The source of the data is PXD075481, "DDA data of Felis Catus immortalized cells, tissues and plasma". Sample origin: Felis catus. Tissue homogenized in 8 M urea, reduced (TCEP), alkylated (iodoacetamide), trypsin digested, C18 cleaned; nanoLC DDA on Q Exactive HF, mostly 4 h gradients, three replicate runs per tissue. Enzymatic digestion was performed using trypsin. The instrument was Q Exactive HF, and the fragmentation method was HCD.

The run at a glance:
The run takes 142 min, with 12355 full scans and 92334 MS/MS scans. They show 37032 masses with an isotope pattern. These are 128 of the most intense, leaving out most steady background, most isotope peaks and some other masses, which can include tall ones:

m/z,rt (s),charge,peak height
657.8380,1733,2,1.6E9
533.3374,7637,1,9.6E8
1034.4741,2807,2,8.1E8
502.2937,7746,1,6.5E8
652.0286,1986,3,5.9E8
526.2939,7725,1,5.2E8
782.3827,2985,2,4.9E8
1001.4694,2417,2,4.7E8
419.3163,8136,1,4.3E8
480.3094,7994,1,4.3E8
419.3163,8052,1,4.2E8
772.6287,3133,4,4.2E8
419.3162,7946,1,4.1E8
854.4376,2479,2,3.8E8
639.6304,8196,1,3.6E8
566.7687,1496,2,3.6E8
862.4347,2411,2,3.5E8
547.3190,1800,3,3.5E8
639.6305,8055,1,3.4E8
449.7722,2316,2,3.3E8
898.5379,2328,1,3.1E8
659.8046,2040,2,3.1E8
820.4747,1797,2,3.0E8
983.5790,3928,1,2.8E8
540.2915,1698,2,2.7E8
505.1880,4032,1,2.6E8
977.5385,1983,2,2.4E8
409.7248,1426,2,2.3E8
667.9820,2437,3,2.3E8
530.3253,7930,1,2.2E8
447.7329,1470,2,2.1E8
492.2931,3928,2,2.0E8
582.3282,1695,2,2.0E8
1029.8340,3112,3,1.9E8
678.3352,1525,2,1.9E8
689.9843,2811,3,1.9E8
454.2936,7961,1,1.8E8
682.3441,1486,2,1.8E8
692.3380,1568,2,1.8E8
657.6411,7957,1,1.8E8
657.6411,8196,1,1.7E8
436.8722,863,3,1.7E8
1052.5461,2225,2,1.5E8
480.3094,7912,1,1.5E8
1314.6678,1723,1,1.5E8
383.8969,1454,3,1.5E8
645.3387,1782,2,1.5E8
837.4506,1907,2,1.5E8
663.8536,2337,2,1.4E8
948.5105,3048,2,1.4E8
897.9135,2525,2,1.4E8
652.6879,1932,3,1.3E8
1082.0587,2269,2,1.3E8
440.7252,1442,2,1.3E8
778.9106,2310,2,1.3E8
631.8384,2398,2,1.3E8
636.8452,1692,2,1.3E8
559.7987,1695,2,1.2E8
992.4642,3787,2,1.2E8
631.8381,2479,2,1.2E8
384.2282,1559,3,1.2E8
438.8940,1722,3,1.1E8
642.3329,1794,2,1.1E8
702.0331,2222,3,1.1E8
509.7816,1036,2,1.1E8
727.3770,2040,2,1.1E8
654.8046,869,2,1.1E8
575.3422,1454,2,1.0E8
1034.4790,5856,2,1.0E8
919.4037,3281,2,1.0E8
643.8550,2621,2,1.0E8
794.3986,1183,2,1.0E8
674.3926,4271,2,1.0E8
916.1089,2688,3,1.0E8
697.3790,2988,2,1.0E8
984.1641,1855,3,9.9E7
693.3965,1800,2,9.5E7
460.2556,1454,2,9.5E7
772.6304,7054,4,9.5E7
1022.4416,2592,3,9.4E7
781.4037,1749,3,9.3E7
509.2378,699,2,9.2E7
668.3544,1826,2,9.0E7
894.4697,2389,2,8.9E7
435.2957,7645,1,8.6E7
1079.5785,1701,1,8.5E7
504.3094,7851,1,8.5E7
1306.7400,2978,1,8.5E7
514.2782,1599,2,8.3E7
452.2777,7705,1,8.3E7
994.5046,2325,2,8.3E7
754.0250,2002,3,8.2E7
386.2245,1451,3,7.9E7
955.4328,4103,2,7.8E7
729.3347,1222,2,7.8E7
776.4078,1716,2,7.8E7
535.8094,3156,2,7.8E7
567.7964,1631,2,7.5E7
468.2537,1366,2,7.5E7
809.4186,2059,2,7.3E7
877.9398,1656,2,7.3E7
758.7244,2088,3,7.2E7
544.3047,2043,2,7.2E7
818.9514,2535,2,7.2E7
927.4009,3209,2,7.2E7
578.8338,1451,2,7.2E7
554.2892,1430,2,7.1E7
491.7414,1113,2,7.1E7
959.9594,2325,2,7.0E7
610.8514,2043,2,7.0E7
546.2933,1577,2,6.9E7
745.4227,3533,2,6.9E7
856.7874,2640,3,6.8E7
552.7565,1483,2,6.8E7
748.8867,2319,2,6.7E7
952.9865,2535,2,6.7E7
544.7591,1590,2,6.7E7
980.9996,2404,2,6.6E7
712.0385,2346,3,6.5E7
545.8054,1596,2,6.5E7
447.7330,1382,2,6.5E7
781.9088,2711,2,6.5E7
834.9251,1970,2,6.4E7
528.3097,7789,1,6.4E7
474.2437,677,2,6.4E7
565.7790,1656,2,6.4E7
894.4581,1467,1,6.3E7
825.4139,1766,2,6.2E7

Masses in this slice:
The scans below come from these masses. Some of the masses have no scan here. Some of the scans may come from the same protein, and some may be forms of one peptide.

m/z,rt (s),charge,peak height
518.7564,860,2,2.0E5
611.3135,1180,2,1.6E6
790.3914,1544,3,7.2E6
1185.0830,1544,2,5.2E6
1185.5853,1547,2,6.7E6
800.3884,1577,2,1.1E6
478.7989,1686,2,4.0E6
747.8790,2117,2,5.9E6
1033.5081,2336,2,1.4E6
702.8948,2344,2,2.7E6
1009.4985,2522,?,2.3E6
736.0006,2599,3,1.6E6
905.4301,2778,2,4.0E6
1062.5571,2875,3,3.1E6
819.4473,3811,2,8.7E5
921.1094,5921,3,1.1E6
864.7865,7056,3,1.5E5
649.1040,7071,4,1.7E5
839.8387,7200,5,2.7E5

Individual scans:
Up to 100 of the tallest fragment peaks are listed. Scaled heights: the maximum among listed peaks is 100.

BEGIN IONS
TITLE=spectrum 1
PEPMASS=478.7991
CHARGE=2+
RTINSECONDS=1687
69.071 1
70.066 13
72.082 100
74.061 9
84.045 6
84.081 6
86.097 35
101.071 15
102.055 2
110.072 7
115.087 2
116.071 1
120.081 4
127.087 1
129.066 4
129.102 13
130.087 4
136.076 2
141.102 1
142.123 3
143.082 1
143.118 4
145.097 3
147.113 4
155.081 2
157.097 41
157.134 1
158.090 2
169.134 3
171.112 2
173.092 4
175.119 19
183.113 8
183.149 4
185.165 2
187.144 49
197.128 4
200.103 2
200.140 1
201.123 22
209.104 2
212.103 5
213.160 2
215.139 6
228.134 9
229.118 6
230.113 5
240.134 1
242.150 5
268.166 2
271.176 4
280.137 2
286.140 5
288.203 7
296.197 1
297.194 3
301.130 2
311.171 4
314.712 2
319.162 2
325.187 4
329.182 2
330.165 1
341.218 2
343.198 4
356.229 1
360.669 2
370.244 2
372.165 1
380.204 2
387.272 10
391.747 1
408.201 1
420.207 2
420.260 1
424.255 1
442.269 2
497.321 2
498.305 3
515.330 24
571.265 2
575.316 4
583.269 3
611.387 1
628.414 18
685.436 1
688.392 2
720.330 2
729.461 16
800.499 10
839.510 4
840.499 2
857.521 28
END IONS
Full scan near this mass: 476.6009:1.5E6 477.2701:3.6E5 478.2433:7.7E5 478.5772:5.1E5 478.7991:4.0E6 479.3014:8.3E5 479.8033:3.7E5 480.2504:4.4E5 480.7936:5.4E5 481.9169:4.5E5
What it could be: {"VGATLQVLR": 0.99}
Assigned peaks:
| m/z | ion |
|---|---|
| 72.082 | imm. V |
| 74.061 | imm. T |
| 84.045 | imm. Q-NH3 |
| 86.097 | imm. L/I |
| 101.071 | imm. Q |
| 129.066 | internal-GA |
| 129.102 | a2 |
| 145.097 | internal-AT-CO |
| 155.081 | internal-AT-H2O |
| 157.097 | b2 |
| 158.090 | y1-NH3 |
| 173.092 | internal-AT |
| 175.119 | y1 |
| 185.165 | internal-VL-CO |
| 187.144 | internal-TL-CO |
| 197.128 | internal-TL-H2O |
| 200.140 | a3 |
| 212.103 | internal-GAT-H2O |
| 213.160 | internal-VL |
| 215.139 | internal-TL |
| 228.134 | b3 |
| 230.113 | internal-GAT |
| 242.150 | internal-LQ |
| 271.176 | y2-NH3 |
| 288.203 | y2 |
| 311.171 | b4-H2O |
| 314.712 | y5++ |
| 325.187 | internal-TLQ-H2O |
| 329.182 | b4 |
| 341.218 | internal-LQV |
| 343.198 | internal-TLQ |
| 356.229 | y6-H2O++ |
| 370.244 | y3-NH3 |
| 387.272 | y3 |
| 391.747 | y7-H2O++ |
| 420.260 | y8-H2O++ |
| 424.255 | b5-H2O |
| 442.269 | b5 |
| 497.321 | y4-H2O |
| 498.305 | y4-NH3 |
| 515.330 | y4 |
| 611.387 | y5-NH3 |
| 628.414 | y5 |
| 729.461 | y6 |
| 800.499 | y7 |
| 839.510 | y8-H2O |
| 840.499 | y8-NH3 |
| 857.521 | y8 |

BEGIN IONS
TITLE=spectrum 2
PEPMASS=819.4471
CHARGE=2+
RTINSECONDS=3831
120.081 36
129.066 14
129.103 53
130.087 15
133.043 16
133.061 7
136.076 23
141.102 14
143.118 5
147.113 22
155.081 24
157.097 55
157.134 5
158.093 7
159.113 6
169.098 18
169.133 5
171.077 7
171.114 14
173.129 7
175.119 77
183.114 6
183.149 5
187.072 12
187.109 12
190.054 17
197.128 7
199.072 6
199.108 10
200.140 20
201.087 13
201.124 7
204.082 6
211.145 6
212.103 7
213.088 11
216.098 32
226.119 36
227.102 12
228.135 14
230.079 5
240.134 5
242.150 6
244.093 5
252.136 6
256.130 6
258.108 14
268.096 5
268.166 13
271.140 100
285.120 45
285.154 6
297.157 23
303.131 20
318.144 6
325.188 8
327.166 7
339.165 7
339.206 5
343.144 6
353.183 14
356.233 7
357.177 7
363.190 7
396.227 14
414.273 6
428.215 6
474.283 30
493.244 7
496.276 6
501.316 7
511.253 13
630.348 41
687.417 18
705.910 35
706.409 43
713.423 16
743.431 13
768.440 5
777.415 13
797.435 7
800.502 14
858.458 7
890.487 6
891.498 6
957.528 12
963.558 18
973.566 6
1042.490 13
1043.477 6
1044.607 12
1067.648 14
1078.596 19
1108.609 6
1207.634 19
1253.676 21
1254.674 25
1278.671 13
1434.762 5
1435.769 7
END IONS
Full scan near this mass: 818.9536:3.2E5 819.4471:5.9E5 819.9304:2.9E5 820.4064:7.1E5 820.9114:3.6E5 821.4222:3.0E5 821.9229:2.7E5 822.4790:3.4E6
What it could be: {"GVNLPGAAVDLPAVSEK selected as M+1": 0.90}
Assigned peaks:
| m/z | ion |
|---|---|
| 129.103 | a2 |
| 130.087 | y1-NH3 |
| 147.113 | y1 |
| 157.097 | b2 |
| 226.119 | internal-PGA |
| 242.150 | internal-AAV |
| 268.166 | internal-LPG |
| 271.140 | b3 |
| 297.157 | internal-PGAA |
| 325.188 | internal-NLP |
| 339.206 | internal-LPGA |
| 357.177 | internal-AAVD |
| 363.190 | y3 |
| 396.227 | internal-PGAAV |
| 511.253 | internal-PGAAVD |
| 630.348 | y6 |
| 743.431 | y7 |
| 858.458 | y8 |
| 957.528 | y9 |
| 1253.676 | y13 |
| 1254.674 | y13 M+1 |
Probable co-eluting peptide: LSC[+57.0215]AEDYLSVVLNR/2 at m/z 819.92, with y1 175.119, b2 201.124, y4 501.316, y6 687.417, y7 800.502, y8 963.558, y9 1078.596, y10 1207.634, y11 1278.671

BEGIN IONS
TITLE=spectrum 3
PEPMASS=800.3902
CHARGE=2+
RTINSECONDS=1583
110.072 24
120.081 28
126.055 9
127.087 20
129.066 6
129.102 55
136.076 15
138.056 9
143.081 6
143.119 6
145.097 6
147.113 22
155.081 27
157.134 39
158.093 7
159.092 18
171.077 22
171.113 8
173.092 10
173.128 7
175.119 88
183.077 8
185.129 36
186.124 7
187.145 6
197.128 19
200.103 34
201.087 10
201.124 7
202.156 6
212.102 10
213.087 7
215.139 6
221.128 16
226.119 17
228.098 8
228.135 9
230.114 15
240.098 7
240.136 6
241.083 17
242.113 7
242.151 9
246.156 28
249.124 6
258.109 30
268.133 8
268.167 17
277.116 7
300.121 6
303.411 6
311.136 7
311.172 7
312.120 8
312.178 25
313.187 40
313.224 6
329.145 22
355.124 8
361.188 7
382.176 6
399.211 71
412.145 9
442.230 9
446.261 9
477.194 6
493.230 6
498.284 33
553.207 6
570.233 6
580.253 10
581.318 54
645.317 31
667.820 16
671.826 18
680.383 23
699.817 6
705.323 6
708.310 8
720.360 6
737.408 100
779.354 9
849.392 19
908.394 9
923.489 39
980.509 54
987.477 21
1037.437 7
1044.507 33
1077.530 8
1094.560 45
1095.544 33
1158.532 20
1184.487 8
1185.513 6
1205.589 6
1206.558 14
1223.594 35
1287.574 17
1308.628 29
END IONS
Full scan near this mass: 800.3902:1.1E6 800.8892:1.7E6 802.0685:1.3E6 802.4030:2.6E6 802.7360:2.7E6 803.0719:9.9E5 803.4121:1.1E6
What it could be: {"LAQENGWGVM[+15.9949]VSHR": 0.99}
Assigned peaks:
| m/z | ion |
|---|---|
| 110.072 | imm. H |
| 157.134 | a2 |
| 158.093 | y1-NH3 |
| 159.092 | imm. W |
| 175.119 | y1 |
| 185.129 | b2 |
| 311.136 | internal-AQE-H2O |
| 312.178 | y2 |
| 313.187 | b3 |
| 329.145 | internal-AQE |
| 399.211 | y3 |
| 442.230 | b4 |
| 498.284 | y4 |
| 581.318 | y5-CH4SO |
| 645.317 | y5 |
| 680.383 | y6-CH4SO |
| 699.817 | y12-NH3++ |
| 737.408 | y7-CH4SO |
| 923.489 | y8-CH4SO |
| 980.509 | y9-CH4SO |
| 987.477 | y8 |
| 1044.507 | y9 |
| 1223.594 | y11-CH4SO |

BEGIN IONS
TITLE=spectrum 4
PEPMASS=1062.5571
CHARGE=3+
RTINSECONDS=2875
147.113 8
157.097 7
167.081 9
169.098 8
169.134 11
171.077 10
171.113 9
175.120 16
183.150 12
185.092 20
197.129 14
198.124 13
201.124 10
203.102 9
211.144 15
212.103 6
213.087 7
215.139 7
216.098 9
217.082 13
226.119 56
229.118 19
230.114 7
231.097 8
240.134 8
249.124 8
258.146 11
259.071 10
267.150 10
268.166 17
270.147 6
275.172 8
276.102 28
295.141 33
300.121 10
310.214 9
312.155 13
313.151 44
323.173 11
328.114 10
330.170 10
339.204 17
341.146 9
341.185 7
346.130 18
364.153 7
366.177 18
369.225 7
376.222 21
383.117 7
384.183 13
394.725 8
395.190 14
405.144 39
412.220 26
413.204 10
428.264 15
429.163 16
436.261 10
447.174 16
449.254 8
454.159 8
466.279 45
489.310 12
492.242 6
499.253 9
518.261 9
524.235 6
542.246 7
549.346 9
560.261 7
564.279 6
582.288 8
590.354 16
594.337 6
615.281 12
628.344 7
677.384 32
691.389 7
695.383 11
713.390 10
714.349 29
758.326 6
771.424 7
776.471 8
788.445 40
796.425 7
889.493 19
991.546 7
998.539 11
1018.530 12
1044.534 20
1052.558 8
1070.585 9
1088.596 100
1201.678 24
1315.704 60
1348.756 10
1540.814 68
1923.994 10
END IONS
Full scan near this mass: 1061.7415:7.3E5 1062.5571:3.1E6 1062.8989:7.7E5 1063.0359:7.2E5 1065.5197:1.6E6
What it could be: {"M[+15.9949]QEPLVPVAAPLPQSAPQPSLETPPQPPPR": 0.99}
Assigned peaks:
| m/z | ion |
|---|---|
| 175.120 | y1 |
| 212.103 | b2-CH4SO |
| 240.134 | internal-AAP |
| 268.166 | internal-PVA |
| 276.102 | b2 |
| 295.141 | internal-PQS-H2O |
| 310.214 | internal-PLV |
| 313.151 | internal-PQS |
| 323.173 | internal-PQP |
| 339.204 | internal-LPQ |
| 341.146 | b3-CH4SO |
| 369.225 | y3 |
| 394.725 | y7++ |
| 405.144 | b3 |
| 449.254 | y4-NH3 |
| 466.279 | y4 |
| 594.337 | y5 |
| 615.281 | b5 |
| 691.389 | y6 |
| 714.349 | b6 |
| 771.424 | y7-NH3 |
| 788.445 | y7 |
| 889.493 | y8 |
| 1018.530 | y9 |
| 1315.704 | y12 |
| 1540.814 | y14 |
| 1923.994 | y18 |
Probable co-eluting peptide: LDTTEDTFLPSQVSTLTQK/2 at m/z 1062.55, with y1 147.113, b2 229.118, y2 275.172, y3 376.222, b5 560.261, y5 590.354, y6 677.384, y9 991.546, y10 1088.596, y11 1201.678, y12 1348.756

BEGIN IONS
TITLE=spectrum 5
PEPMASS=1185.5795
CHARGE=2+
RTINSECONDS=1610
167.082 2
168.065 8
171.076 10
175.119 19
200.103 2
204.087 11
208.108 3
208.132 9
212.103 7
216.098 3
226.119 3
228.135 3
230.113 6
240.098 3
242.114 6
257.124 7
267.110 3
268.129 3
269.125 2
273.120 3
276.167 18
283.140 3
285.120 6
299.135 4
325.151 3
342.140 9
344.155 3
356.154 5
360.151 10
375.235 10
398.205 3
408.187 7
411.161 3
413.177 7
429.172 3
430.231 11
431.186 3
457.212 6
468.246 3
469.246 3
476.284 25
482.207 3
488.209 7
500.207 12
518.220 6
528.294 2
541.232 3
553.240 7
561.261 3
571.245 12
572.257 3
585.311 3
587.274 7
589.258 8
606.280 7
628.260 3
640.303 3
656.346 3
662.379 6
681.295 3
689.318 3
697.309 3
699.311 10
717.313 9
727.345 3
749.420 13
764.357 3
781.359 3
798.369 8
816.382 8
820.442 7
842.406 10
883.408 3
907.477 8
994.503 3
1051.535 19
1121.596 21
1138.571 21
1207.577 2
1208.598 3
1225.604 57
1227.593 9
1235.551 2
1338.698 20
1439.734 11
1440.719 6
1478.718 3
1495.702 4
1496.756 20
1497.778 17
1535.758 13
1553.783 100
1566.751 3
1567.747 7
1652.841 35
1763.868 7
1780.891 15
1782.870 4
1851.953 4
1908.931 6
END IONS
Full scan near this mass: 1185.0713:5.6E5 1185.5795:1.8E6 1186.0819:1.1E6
What it could be: {"ASASGSGAQVGGTISSGSSASSVTVTR selected as M+1": 0.99}
Assigned peaks:
| m/z | ion |
|---|---|
| 175.119 | y1 |
| 200.103 | internal-AQ |
| 212.103 | b3-H2O |
| 216.098 | internal-ASG |
| 228.135 | internal-QV |
| 230.113 | b3 |
| 257.124 | internal-GAQ |
| 273.120 | internal-GSGA |
| 276.167 | y2 |
| 299.135 | b4-H2O |
| 344.155 | internal-SGAQ |
| 356.154 | b5-H2O |
| 375.235 | y3 |
| 476.284 | y4 |
| 500.207 | b7-H2O |
| 518.220 | b7 |
| 561.261 | a8 |
| 571.245 | b8-H2O |
| 589.258 | b8 |
| 662.379 | y6 |
| 689.318 | a9 |
| 699.311 | b9-H2O |
| 717.313 | b9 |
| 749.420 | y7 |
| 798.369 | b10-H2O |
| 816.382 | b10 |
| 820.442 | y8 |
| 907.477 | y9 |
| 994.503 | y10 |
| 1051.535 | y11 |
| 1138.571 | y12 |
| 1207.577 | y13-H2O |
| 1225.604 | y13 |
| 1338.698 | y14 |
| 1439.734 | y15 |
| 1496.756 | y16 |
| 1535.758 | y17-H2O |
| 1553.783 | y17 |
| 1652.841 | y18 |
| 1763.868 | y19-NH3 |
| 1780.891 | y19 |
| 1851.953 | y20 |
| 1908.931 | y21 |

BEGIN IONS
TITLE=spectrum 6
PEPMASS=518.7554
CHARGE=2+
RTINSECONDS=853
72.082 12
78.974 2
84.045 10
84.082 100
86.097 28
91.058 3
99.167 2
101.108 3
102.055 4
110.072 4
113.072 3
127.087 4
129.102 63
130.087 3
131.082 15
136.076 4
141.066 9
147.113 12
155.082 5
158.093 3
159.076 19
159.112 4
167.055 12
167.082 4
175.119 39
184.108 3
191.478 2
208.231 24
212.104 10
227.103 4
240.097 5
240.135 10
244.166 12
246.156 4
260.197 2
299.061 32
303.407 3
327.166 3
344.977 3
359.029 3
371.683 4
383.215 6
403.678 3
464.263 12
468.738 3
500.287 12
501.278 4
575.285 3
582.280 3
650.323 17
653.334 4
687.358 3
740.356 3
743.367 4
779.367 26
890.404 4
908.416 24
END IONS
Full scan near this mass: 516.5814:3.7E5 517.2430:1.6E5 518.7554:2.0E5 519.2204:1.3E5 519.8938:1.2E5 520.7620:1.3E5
What it could be: {"KEEGEAFAR": 0.95}
Assigned peaks:
| m/z | ion |
|---|---|
| 84.045 | imm. E-H2O |
| 84.082 | imm. K-NH3 |
| 101.108 | a1 |
| 102.055 | imm. E |
| 158.093 | y1-NH3 |
| 175.119 | y1 |
| 240.135 | b2-H2O |
| 246.156 | y2 |
| 464.263 | y4 |
| 650.323 | y6 |
| 779.367 | y7 |
| 890.404 | y8-H2O |
| 908.416 | y8 |

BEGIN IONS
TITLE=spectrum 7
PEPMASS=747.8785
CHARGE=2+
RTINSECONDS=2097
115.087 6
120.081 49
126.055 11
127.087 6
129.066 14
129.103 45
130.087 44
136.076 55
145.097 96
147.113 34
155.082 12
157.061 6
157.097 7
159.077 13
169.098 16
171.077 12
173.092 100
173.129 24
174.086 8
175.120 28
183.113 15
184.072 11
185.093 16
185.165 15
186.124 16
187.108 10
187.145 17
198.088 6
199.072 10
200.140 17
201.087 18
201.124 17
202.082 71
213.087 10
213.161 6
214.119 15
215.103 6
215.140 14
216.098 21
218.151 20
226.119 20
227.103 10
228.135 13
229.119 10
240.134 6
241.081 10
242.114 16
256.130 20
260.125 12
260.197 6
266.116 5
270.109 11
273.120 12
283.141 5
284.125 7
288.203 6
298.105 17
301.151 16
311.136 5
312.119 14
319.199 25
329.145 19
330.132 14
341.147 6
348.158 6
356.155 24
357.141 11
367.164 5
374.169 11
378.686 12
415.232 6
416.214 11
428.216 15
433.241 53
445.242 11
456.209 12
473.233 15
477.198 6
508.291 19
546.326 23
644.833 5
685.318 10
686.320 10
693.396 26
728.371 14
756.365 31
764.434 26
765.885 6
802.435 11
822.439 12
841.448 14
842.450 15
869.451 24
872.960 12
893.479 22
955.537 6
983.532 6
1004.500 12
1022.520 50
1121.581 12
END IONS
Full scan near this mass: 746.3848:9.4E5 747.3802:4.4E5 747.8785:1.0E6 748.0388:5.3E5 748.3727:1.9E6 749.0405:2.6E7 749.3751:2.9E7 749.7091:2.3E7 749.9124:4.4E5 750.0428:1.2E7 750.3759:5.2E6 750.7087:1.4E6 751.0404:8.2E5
What it could be: {"TASNVEEAFINTAK": 0.99}
Assigned peaks:
| m/z | ion |
|---|---|
| 120.081 | imm. F |
| 129.103 | y1-H2O |
| 130.087 | y1-NH3 |
| 145.097 | a2 |
| 147.113 | y1 |
| 155.082 | b2-H2O |
| 159.077 | internal-AS |
| 173.092 | b2 |
| 174.086 | internal-SN-CO |
| 184.072 | internal-SN-H2O |
| 186.124 | internal-NV-CO |
| 198.088 | internal-NT-H2O |
| 200.140 | y2-H2O |
| 201.087 | internal-EA |
| 201.124 | y2-NH3 |
| 202.082 | internal-SN |
| 214.119 | internal-NV |
| 216.098 | internal-NT |
| 218.151 | y2 |
| 228.135 | internal-IN |
| 229.119 | internal-VE |
| 242.114 | b3-H2O |
| 260.125 | b3 |
| 273.120 | internal-ASN |
| 283.141 | internal-SNV-H2O |
| 301.151 | internal-SNV |
| 312.119 | internal-EEA-H2O |
| 319.199 | y3 |
| 330.132 | internal-EEA |
| 348.158 | internal-EAF |
| 356.155 | b4-H2O |
| 357.141 | b4-NH3 |
| 374.169 | b4 |
| 415.232 | y4-H2O |
| 416.214 | y4-NH3 |
| 433.241 | y4 |
| 445.242 | a5 |
| 456.209 | b5-NH3 |
| 473.233 | b5 |
| 477.198 | internal-EEAF |
| 546.326 | y5 |
| 693.396 | y6 |
| 764.434 | y7 |
| 893.479 | y8 |
| 1004.500 | y9-H2O |
| 1022.520 | y9 |
| 1121.581 | y10 |

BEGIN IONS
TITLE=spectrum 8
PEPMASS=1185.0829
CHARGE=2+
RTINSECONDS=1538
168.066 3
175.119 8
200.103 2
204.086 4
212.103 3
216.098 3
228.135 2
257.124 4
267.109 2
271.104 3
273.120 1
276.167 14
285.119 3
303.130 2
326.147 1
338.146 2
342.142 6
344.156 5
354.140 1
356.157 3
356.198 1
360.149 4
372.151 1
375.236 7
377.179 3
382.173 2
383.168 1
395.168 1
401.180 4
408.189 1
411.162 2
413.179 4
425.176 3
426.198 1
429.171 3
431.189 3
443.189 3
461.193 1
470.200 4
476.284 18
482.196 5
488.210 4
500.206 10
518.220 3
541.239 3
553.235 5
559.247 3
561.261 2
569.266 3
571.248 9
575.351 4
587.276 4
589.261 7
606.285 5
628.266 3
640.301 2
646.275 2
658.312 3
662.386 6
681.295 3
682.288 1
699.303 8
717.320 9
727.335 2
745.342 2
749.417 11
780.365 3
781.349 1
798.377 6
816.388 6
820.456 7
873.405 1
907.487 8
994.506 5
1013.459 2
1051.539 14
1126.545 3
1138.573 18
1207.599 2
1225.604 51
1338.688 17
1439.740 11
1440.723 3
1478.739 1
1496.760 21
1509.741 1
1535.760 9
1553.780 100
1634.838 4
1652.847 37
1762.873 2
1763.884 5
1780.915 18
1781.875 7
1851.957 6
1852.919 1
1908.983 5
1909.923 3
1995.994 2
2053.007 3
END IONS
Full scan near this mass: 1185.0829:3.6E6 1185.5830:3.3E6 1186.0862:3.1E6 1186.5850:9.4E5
What it could be: {"ASASGSGAQVGGTISSGSSASSVTVTR": 0.99}
Assigned peaks:
| m/z | ion |
|---|---|
| 175.119 | y1 |
| 200.103 | internal-AQ |
| 212.103 | b3-H2O |
| 216.098 | internal-ASG |
| 228.135 | internal-QV |
| 257.124 | internal-GAQ |
| 273.120 | internal-GSGA |
| 276.167 | y2 |
| 303.130 | internal-SASG |
| 344.156 | internal-SGAQ |
| 356.157 | b5-H2O |
| 375.236 | y3 |
| 443.189 | b6-H2O |
| 461.193 | b6 |
| 476.284 | y4 |
| 500.206 | b7-H2O |
| 518.220 | b7 |
| 561.261 | a8 |
| 571.248 | b8-H2O |
| 575.351 | y5 |
| 589.261 | b8 |
| 662.386 | y6 |
| 699.303 | b9-H2O |
| 717.320 | b9 |
| 749.417 | y7 |
| 798.377 | b10-H2O |
| 816.388 | b10 |
| 820.456 | y8 |
| 873.405 | b11 |
| 907.487 | y9 |
| 994.506 | y10 |
| 1013.459 | b13-H2O |
| 1051.539 | y11 |
| 1126.545 | b14-H2O |
| 1138.573 | y12 |
| 1207.599 | y13-H2O |
| 1225.604 | y13 |
| 1338.688 | y14 |
| 1439.740 | y15 |
| 1478.739 | y16-H2O |
| 1496.760 | y16 |
| 1535.760 | y17-H2O |
| 1553.780 | y17 |
| 1634.838 | y18-H2O |
| 1652.847 | y18 |
| 1763.884 | y19-NH3 |
| 1780.915 | y19 |
| 1851.957 | y20 |
| 1908.983 | y21 |
| 1995.994 | y22 |
| 2053.007 | y23 |

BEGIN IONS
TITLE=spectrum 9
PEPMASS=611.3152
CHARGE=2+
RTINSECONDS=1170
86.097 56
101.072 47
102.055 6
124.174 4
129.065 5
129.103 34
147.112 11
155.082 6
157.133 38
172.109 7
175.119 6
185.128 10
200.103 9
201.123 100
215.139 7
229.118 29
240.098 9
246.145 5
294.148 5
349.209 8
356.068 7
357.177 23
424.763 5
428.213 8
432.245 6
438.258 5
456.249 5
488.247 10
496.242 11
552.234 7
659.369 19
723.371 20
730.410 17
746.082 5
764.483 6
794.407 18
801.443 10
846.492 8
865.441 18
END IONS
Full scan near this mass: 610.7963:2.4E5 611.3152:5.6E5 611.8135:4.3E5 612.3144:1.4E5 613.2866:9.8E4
What it could be: {"DIQAAGGIM[+15.9949]TTK": 0.99}
Assigned peaks:
| m/z | ion |
|---|---|
| 86.097 | imm. L/I |
| 101.072 | imm. Q |
| 129.065 | internal-AG |
| 129.103 | y1-H2O |
| 147.112 | y1 |
| 172.109 | internal-QA-CO |
| 200.103 | internal-QA |
| 201.123 | a2 |
| 229.118 | b2 |
| 349.209 | y3 |
| 357.177 | b3 |
| 428.213 | b4 |
| 432.245 | y4-CH4SO |
| 488.247 | y10-H2O++ |
| 496.242 | y4 |
| 659.369 | y7-CH4SO |
| 723.371 | y7 |
| 730.410 | y8-CH4SO |
| 794.407 | y8 |
| 801.443 | y9-CH4SO |
| 865.441 | y9 |

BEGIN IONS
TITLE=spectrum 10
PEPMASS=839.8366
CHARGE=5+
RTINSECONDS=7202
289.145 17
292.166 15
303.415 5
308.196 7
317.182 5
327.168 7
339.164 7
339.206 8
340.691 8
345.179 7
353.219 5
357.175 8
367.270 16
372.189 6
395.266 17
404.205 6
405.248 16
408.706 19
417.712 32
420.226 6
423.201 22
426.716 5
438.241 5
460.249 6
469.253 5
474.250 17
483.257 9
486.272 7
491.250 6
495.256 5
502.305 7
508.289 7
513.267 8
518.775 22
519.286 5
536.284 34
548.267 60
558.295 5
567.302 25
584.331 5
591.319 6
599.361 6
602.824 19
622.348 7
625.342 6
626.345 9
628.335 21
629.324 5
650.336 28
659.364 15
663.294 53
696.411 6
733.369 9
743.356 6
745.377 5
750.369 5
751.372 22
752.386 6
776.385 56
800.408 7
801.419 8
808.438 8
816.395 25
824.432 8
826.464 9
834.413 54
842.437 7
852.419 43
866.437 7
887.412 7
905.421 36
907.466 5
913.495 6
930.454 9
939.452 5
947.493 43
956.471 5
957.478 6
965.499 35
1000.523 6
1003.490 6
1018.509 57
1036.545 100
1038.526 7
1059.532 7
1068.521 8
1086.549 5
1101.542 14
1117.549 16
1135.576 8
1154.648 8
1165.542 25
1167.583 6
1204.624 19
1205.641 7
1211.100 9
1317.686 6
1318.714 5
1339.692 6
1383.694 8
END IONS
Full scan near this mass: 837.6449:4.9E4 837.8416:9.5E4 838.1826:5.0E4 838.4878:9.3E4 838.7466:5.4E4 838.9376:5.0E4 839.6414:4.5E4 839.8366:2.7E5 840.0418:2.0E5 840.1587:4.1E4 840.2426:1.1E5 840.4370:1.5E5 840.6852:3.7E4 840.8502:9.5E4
What it could be: {"AVDHINTTIAPALISSGLSVVEQEKLDNLM[+15.9949]LELDGTENK selected as M+1": 0.95}
Assigned peaks:
| m/z | ion |
|---|---|
| 339.164 | internal-VEQ-H2O |
| 345.179 | internal-ISSG |
| 353.219 | internal-IAPA |
| 357.175 | internal-VEQ |
| 372.189 | y3-H2O |
| 395.266 | internal-PALI |
| 417.712 | b8-H2O++ |
| 423.201 | b4 |
| 426.716 | b8++ |
| 474.250 | b9-H2O++ |
| 483.257 | b9++ |
| 491.250 | y4 |
| 508.289 | a5 |
| 518.775 | b10++ |
| 536.284 | b5 |
| 548.267 | y5 |
| 558.295 | b11-H2O++ |
| 567.302 | b11++ |
| 602.824 | b12++ |
| 650.336 | b6 |
| 659.364 | b13++ |
| 663.294 | y6 |
| 733.369 | b7-H2O |
| 745.377 | y19+++ |
| 751.372 | b7 |
| 776.385 | y7 |
| 824.432 | a8 |
| 834.413 | b8-H2O |
| 852.419 | b8 |
| 866.437 | y15-NH3++ |
| 887.412 | y8-H2O |
| 905.421 | y8 |
| 907.466 | y16-CH4SO++ |
| 930.454 | y16-H2O++ |
| 939.452 | y16++ |
| 947.493 | b9-H2O |
| 965.499 | b9 |
| 1003.490 | y17++ |
| 1018.509 | y9 |
| 1036.545 | b10 |
| 1101.542 | y10-CH4SO |
| 1117.549 | y19++ |
| 1165.542 | y10 |
| 1204.624 | b12 |

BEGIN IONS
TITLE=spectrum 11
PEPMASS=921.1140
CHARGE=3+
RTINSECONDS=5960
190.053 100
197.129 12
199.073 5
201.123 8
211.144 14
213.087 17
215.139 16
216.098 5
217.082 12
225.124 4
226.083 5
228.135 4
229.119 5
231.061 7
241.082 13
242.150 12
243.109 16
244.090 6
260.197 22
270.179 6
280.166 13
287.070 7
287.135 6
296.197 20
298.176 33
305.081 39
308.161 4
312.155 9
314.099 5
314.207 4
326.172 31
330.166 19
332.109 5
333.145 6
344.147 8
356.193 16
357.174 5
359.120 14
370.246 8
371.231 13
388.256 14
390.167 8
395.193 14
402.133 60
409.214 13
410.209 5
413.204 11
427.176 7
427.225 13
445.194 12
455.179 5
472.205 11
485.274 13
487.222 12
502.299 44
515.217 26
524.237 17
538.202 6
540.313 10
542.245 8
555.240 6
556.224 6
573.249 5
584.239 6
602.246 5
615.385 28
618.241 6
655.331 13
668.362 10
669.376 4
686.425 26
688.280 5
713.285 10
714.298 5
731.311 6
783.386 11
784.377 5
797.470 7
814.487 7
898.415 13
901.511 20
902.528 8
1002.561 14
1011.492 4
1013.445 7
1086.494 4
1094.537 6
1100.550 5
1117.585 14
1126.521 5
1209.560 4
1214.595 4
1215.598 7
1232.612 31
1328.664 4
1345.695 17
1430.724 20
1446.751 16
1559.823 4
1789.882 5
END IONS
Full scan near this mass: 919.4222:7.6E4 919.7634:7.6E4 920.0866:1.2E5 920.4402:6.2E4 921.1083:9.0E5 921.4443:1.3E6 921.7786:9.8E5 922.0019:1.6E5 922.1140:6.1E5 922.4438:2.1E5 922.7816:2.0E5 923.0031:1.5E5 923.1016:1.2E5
What it could be: {"[+42.0106]-M[+15.9949]DPLSELQDDLTLDDTSQALNQLK": 0.99}
Assigned peaks:
| m/z | ion |
|---|---|
| 190.053 | b1 |
| 197.129 | internal-LT-H2O |
| 199.073 | internal-SE-H2O |
| 201.123 | internal-LS |
| 211.144 | internal-PL |
| 213.087 | internal-DP |
| 215.139 | internal-LT |
| 216.098 | internal-SQ |
| 217.082 | internal-SE |
| 228.135 | internal-LN |
| 229.119 | internal-DL |
| 231.061 | internal-DD |
| 241.082 | b2-CH4SO |
| 242.150 | internal-LQ |
| 243.109 | internal-NQ |
| 260.197 | y2 |
| 280.166 | internal-PLS-H2O |
| 287.070 | b2-H2O |
| 287.135 | internal-SQA |
| 298.176 | internal-PLS |
| 305.081 | b2 |
| 312.155 | internal-LSE-H2O |
| 314.099 | internal-DDT-H2O |
| 326.172 | internal-DPL |
| 330.166 | internal-LSE |
| 332.109 | internal-DDT |
| 344.147 | internal-DDL |
| 356.193 | internal-LNQ |
| 357.174 | internal-LQD |
| 359.120 | internal-QDD |
| 370.246 | y3-H2O |
| 371.231 | y3-NH3 |
| 388.256 | y3 |
| 402.133 | b3 |
| 413.204 | internal-DPLS |
| 445.194 | internal-DDLT |
| 472.205 | internal-LQDD |
| 485.274 | y4-NH3 |
| 487.222 | a4 |
| 502.299 | y4 |
| 515.217 | b4 |
| 584.239 | b5-H2O |
| 602.246 | b5 |
| 615.385 | y5 |
| 668.362 | internal-PLSELQ |
| 686.425 | y6 |
| 713.285 | b6-H2O |
| 814.487 | y7 |
| 901.511 | y8 |
| 1002.561 | y9 |
| 1100.550 | y10-NH3 |
| 1117.585 | y10 |
| 1214.595 | y11-H2O |
| 1232.612 | y11 |
| 1328.664 | y12-NH3 |
| 1345.695 | y12 |
| 1446.751 | y13 |
| 1559.823 | y14 |
| 1789.882 | y16 |

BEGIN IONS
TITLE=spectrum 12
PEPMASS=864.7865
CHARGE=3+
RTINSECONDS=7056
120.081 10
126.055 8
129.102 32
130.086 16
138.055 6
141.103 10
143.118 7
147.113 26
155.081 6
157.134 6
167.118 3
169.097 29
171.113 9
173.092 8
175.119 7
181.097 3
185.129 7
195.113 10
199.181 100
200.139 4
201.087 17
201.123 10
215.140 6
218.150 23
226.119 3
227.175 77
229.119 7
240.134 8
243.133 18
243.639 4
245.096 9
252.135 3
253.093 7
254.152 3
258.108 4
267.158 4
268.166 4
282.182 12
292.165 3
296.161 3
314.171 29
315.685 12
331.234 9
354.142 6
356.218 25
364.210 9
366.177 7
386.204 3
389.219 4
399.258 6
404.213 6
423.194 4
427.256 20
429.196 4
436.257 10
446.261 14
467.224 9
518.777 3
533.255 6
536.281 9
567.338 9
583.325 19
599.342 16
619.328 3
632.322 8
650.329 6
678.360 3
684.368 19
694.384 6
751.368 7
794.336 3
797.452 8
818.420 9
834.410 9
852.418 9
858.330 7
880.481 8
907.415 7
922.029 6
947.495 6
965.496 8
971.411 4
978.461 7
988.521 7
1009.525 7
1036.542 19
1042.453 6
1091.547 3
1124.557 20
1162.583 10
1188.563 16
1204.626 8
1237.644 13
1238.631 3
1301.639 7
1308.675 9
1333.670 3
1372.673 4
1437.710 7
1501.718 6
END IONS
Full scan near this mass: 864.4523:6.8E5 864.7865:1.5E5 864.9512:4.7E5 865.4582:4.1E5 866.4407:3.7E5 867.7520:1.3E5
What it could be: {"AVDHINTTIAPALISSGLSVVEQEK": 0.90}
Assigned peaks:
| m/z | ion |
|---|---|
| 129.102 | y1-H2O |
| 130.086 | y1-NH3 |
| 143.118 | a2 |
| 147.113 | y1 |
| 171.113 | b2 |
| 386.204 | y3-H2O |
| 404.213 | y3 |
| 423.194 | b4 |
| 518.777 | b10++ |
| 533.255 | y4 |
| 536.281 | b5 |
| 632.322 | y5 |
| 650.329 | b6 |
| 751.368 | b7 |
| 818.420 | y7 |
| 834.410 | b8-H2O |
| 852.418 | b8 |
| 947.495 | b9-H2O |
| 965.496 | b9 |
| 988.521 | y9 |
| 1036.542 | b10 |
| 1162.583 | y11 |
| 1204.626 | b12 |
Probable co-eluting peptide: LLEALDEM[+15.9949]LTHDIAK/2 at m/z 864.45, with y2 218.150, b2 227.175, y3 331.234, b3 356.218, b4 427.256, y4 446.261, y6 684.368, y7 797.452, y11 1301.639, y12 1372.673, y13 1501.718

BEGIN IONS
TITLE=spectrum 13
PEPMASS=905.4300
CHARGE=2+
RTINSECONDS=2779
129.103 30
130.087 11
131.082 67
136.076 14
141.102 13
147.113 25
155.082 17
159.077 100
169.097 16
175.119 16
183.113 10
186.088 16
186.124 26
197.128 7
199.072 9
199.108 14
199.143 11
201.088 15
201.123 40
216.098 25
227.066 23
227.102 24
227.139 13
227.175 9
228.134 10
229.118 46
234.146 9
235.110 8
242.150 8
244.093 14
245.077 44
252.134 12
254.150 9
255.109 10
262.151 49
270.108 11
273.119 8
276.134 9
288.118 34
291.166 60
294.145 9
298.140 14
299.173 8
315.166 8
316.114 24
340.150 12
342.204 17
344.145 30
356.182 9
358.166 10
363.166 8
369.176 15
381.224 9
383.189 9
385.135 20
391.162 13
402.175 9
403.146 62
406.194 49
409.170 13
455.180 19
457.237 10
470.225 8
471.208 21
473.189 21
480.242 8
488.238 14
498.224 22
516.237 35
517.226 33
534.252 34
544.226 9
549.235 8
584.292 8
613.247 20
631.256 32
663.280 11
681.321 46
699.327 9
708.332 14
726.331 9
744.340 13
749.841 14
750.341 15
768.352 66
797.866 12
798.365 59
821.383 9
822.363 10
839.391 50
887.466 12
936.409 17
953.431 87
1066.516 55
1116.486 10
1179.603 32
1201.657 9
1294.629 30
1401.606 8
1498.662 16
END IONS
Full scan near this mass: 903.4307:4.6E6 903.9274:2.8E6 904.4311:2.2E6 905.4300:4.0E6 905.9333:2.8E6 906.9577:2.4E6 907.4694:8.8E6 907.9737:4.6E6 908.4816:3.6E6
What it could be: {"SAEDLDLLNASFQDGSK": 0.99}
Assigned peaks:
| m/z | ion |
|---|---|
| 129.103 | y1-H2O |
| 130.087 | y1-NH3 |
| 131.082 | a2 |
| 147.113 | y1 |
| 159.077 | b2 |
| 186.088 | internal-NA |
| 201.088 | internal-AE |
| 201.123 | internal-DL-CO |
| 216.098 | internal-QD-CO |
| 227.066 | internal-ED-H2O |
| 227.175 | internal-LL |
| 228.134 | internal-LN |
| 229.118 | internal-DL |
| 234.146 | y2 |
| 235.110 | internal-SF |
| 244.093 | internal-QD |
| 245.077 | internal-ED |
| 255.109 | internal-NAS-H2O |
| 270.108 | b3-H2O |
| 273.119 | internal-NAS |
| 276.134 | internal-FQ |
| 288.118 | b3 |
| 291.166 | y3 |
| 299.173 | internal-LNA |
| 316.114 | internal-AED |
| 342.204 | internal-LDL |
| 344.145 | internal-DLD |
| 363.166 | internal-SFQ |
| 385.135 | b4-H2O |
| 391.162 | internal-FQD |
| 403.146 | b4 |
| 406.194 | y4 |
| 473.189 | internal-EDLD |
| 498.224 | b5-H2O |
| 517.226 | y5-NH3 |
| 534.252 | y5 |
| 613.247 | b6-H2O |
| 631.256 | b6 |
| 681.321 | y6 |
| 726.331 | b7-H2O |
| 744.340 | b7 |
| 750.341 | y7-H2O |
| 768.352 | y7 |
| 821.383 | y8-H2O |
| 822.363 | y8-NH3 |
| 839.391 | y8 |
| 936.409 | y9-NH3 |
| 953.431 | y9 |
| 1066.516 | y10 |
| 1179.603 | y11 |
| 1294.629 | y12 |

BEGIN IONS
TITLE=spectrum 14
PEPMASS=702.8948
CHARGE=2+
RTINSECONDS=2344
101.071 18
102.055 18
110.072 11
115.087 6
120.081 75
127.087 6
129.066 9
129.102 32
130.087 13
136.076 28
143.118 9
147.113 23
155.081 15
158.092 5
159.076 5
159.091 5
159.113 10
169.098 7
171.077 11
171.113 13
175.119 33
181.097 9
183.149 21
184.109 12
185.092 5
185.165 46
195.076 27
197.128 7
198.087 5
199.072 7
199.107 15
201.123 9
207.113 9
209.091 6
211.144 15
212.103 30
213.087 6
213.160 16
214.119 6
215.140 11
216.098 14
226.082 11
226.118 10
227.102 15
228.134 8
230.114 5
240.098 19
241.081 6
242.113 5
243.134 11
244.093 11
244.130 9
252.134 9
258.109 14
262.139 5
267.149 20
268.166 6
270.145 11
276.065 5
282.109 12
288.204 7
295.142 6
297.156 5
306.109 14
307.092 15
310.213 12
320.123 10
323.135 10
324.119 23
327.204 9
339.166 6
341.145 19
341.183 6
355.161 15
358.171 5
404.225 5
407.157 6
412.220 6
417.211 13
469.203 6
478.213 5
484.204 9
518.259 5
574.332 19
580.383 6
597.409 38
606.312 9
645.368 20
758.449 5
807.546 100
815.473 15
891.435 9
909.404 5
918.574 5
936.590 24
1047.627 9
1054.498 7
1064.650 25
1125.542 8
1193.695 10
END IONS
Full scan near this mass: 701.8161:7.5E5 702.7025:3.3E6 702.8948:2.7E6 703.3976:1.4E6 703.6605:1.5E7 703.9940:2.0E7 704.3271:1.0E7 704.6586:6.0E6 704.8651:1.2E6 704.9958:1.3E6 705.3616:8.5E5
What it could be: {"NPEQEPIPLVLR": 0.99}
Assigned peaks:
| m/z | ion |
|---|---|
| 101.071 | imm. Q |
| 102.055 | imm. E |
| 158.092 | y1-NH3 |
| 175.119 | y1 |
| 184.109 | a2 |
| 195.076 | b2-NH3 |
| 212.103 | b2 |
| 288.204 | y2 |
| 310.213 | internal-PLV |
| 323.135 | b3-H2O |
| 324.119 | b3-NH3 |
| 341.145 | b3 |
| 355.161 | internal-PEQ |
| 469.203 | b4 |
| 484.204 | internal-PEQE |
| 580.383 | y5-NH3 |
| 597.409 | y5 |
| 807.546 | y7 |
| 918.574 | y8-H2O |
| 936.590 | y8 |
| 1047.627 | y9-NH3 |
| 1064.650 | y9 |
| 1193.695 | y10 |

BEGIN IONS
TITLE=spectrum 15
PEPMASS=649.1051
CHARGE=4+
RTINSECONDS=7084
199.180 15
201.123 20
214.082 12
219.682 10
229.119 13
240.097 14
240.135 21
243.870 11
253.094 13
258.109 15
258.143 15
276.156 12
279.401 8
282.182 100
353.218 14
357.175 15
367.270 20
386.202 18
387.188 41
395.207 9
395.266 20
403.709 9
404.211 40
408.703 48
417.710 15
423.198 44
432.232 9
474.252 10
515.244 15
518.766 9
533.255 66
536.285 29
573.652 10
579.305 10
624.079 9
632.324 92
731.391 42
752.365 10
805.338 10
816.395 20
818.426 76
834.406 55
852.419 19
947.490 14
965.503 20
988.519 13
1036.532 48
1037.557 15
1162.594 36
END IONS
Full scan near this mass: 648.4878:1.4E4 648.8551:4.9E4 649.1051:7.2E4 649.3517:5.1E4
What it could be: {"AVDHINTTIAPALISSGLSVVEQEK selected as M+1": 0.99}
Assigned peaks:
| m/z | ion |
|---|---|
| 201.123 | internal-IS |
| 229.119 | internal-VE |
| 240.097 | internal-EQ-H2O |
| 240.135 | internal-APA |
| 253.094 | internal-DH |
| 258.109 | internal-EQ |
| 258.143 | a3 |
| 276.156 | y2 |
| 282.182 | internal-IAP |
| 353.218 | internal-IAPA |
| 357.175 | internal-VEQ |
| 386.202 | y3-H2O |
| 387.188 | y3-NH3 |
| 395.266 | internal-PALI |
| 404.211 | y3 |
| 417.710 | b8-H2O++ |
| 423.198 | b4 |
| 474.252 | b9-H2O++ |
| 515.244 | y4-H2O |
| 518.766 | b10++ |
| 533.255 | y4 |
| 536.285 | b5 |
| 632.324 | y5 |
| 731.391 | y6 |
| 818.426 | y7 |
| 834.406 | b8-H2O |
| 852.419 | b8 |
| 947.490 | b9-H2O |
| 965.503 | b9 |
| 988.519 | y9 |
| 1036.532 | b10 |
| 1162.594 | y11 |

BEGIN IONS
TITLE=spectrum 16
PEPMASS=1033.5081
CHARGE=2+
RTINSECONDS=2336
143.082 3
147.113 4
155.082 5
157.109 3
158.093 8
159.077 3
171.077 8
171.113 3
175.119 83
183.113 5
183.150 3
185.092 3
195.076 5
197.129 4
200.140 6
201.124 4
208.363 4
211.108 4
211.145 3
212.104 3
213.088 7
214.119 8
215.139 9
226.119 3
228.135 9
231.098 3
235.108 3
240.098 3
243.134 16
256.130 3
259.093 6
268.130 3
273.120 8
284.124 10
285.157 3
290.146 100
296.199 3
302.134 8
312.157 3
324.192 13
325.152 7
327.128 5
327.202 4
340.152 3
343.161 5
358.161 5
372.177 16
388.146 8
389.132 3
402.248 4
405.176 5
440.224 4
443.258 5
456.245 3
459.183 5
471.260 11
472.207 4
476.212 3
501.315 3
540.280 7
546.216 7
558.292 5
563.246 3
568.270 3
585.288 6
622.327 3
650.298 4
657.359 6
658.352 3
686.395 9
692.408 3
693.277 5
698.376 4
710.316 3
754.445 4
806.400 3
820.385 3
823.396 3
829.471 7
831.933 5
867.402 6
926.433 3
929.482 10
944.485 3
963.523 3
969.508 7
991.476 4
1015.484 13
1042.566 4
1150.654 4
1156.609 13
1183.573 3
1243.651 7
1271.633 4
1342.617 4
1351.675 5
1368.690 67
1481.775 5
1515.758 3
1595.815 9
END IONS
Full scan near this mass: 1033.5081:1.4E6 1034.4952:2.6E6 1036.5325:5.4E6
What it could be: {"IEEVNLPDNINEGQVQVR": 0.90}
Assigned peaks:
| m/z | ion |
|---|---|
| 157.109 | y1-H2O |
| 158.093 | y1-NH3 |
| 175.119 | y1 |
| 215.139 | a2 |
| 243.134 | b2 |
| 285.157 | internal-GQV |
| 325.152 | internal-EVN-H2O |
| 327.128 | internal-PDN |
| 327.202 | internal-VNL |
| 340.152 | internal-EEV-H2O |
| 343.161 | internal-EVN |
| 358.161 | internal-EEV |
| 372.177 | b3 |
| 402.248 | y3 |
| 456.245 | internal-EVNL |
| 472.207 | internal-EEVN |
| 501.315 | y4 |
| 585.288 | b5 |
| 686.395 | y6 |
| 698.376 | b6 |
| 929.482 | y8 |
| 1042.566 | y9 |
| 1156.609 | y10 |
| 1271.633 | y11 |
| 1368.690 | y12 |
| 1481.775 | y13 |
| 1595.815 | y14 |

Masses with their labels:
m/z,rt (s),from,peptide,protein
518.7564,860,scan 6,KEEGEAFAR,ATP5MC3
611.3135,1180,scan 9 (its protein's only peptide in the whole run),DIQAAGGIM[+15.9949]TTK,GGT1 (rests on one peptide)
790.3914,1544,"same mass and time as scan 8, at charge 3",ASASGSGAQVGGTISSGSSASSVTVTR,LMNA
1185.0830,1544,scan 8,ASASGSGAQVGGTISSGSSASSVTVTR,LMNA
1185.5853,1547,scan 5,ASASGSGAQVGGTISSGSSASSVTVTR selected as M+1,LMNA
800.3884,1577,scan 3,LAQENGWGVM[+15.9949]VSHR,ENO2
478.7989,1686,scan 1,VGATLQVLR,ARHGAP1
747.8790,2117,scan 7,TASNVEEAFINTAK,ATP5MC3
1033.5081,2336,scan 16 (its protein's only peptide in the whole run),IEEVNLPDNINEGQVQVR,PTGR2 (rests on one peptide)
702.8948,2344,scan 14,NPEQEPIPLVLR,ARHGAP1
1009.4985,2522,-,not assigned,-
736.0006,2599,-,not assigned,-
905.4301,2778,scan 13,SAEDLDLLNASFQDGSK,SYNJ1
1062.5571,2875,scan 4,M[+15.9949]QEPLVPVAAPLPQSAPQPSLETPPQPPPR,SYNJ1
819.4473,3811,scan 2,GVNLPGAAVDLPAVSEK selected as M+1,PKM
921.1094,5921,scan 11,[+42.0106]-M[+15.9949]DPLSELQDDLTLDDTSQALNQLK,ARHGAP1
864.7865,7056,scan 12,AVDHINTTIAPALISSGLSVVEQEK,ENO2
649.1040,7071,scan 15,AVDHINTTIAPALISSGLSVVEQEK selected as M+1,ENO2
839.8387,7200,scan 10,AVDHINTTIAPALISSGLSVVEQEKLDNLM[+15.9949]LELDGTENK selected as M+1,ENO2

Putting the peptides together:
- Scans 1, 11 and 14: 3 peptides of Rho GTPase activating protein 1 (ARHGAP1, A0ABI7XR39). These scans cover residues 1-24, 263-274 and 360-368 of its 449 residues.
- Scans 3, 10, 12 and 15: 3 peptides of phosphopyruvate hydratase (ENO2, A0ABI7YLD6). These scans cover residues 98-136 and 392-405 of its 467 residues.
- Scans 4 and 13: 2 peptides of phosphoinositide 5-phosphatase (SYNJ1, A0ABI7XMD3). These scans cover residues 820-836 and 1259-1288 of its 1572 residues.
- Scans 6 and 7: 2 peptides of RAB2A, member RAS oncogene family (ATP5MC3, A0ABI7WBV7). These scans cover residues 131-139 and 152-165 of its 212 residues.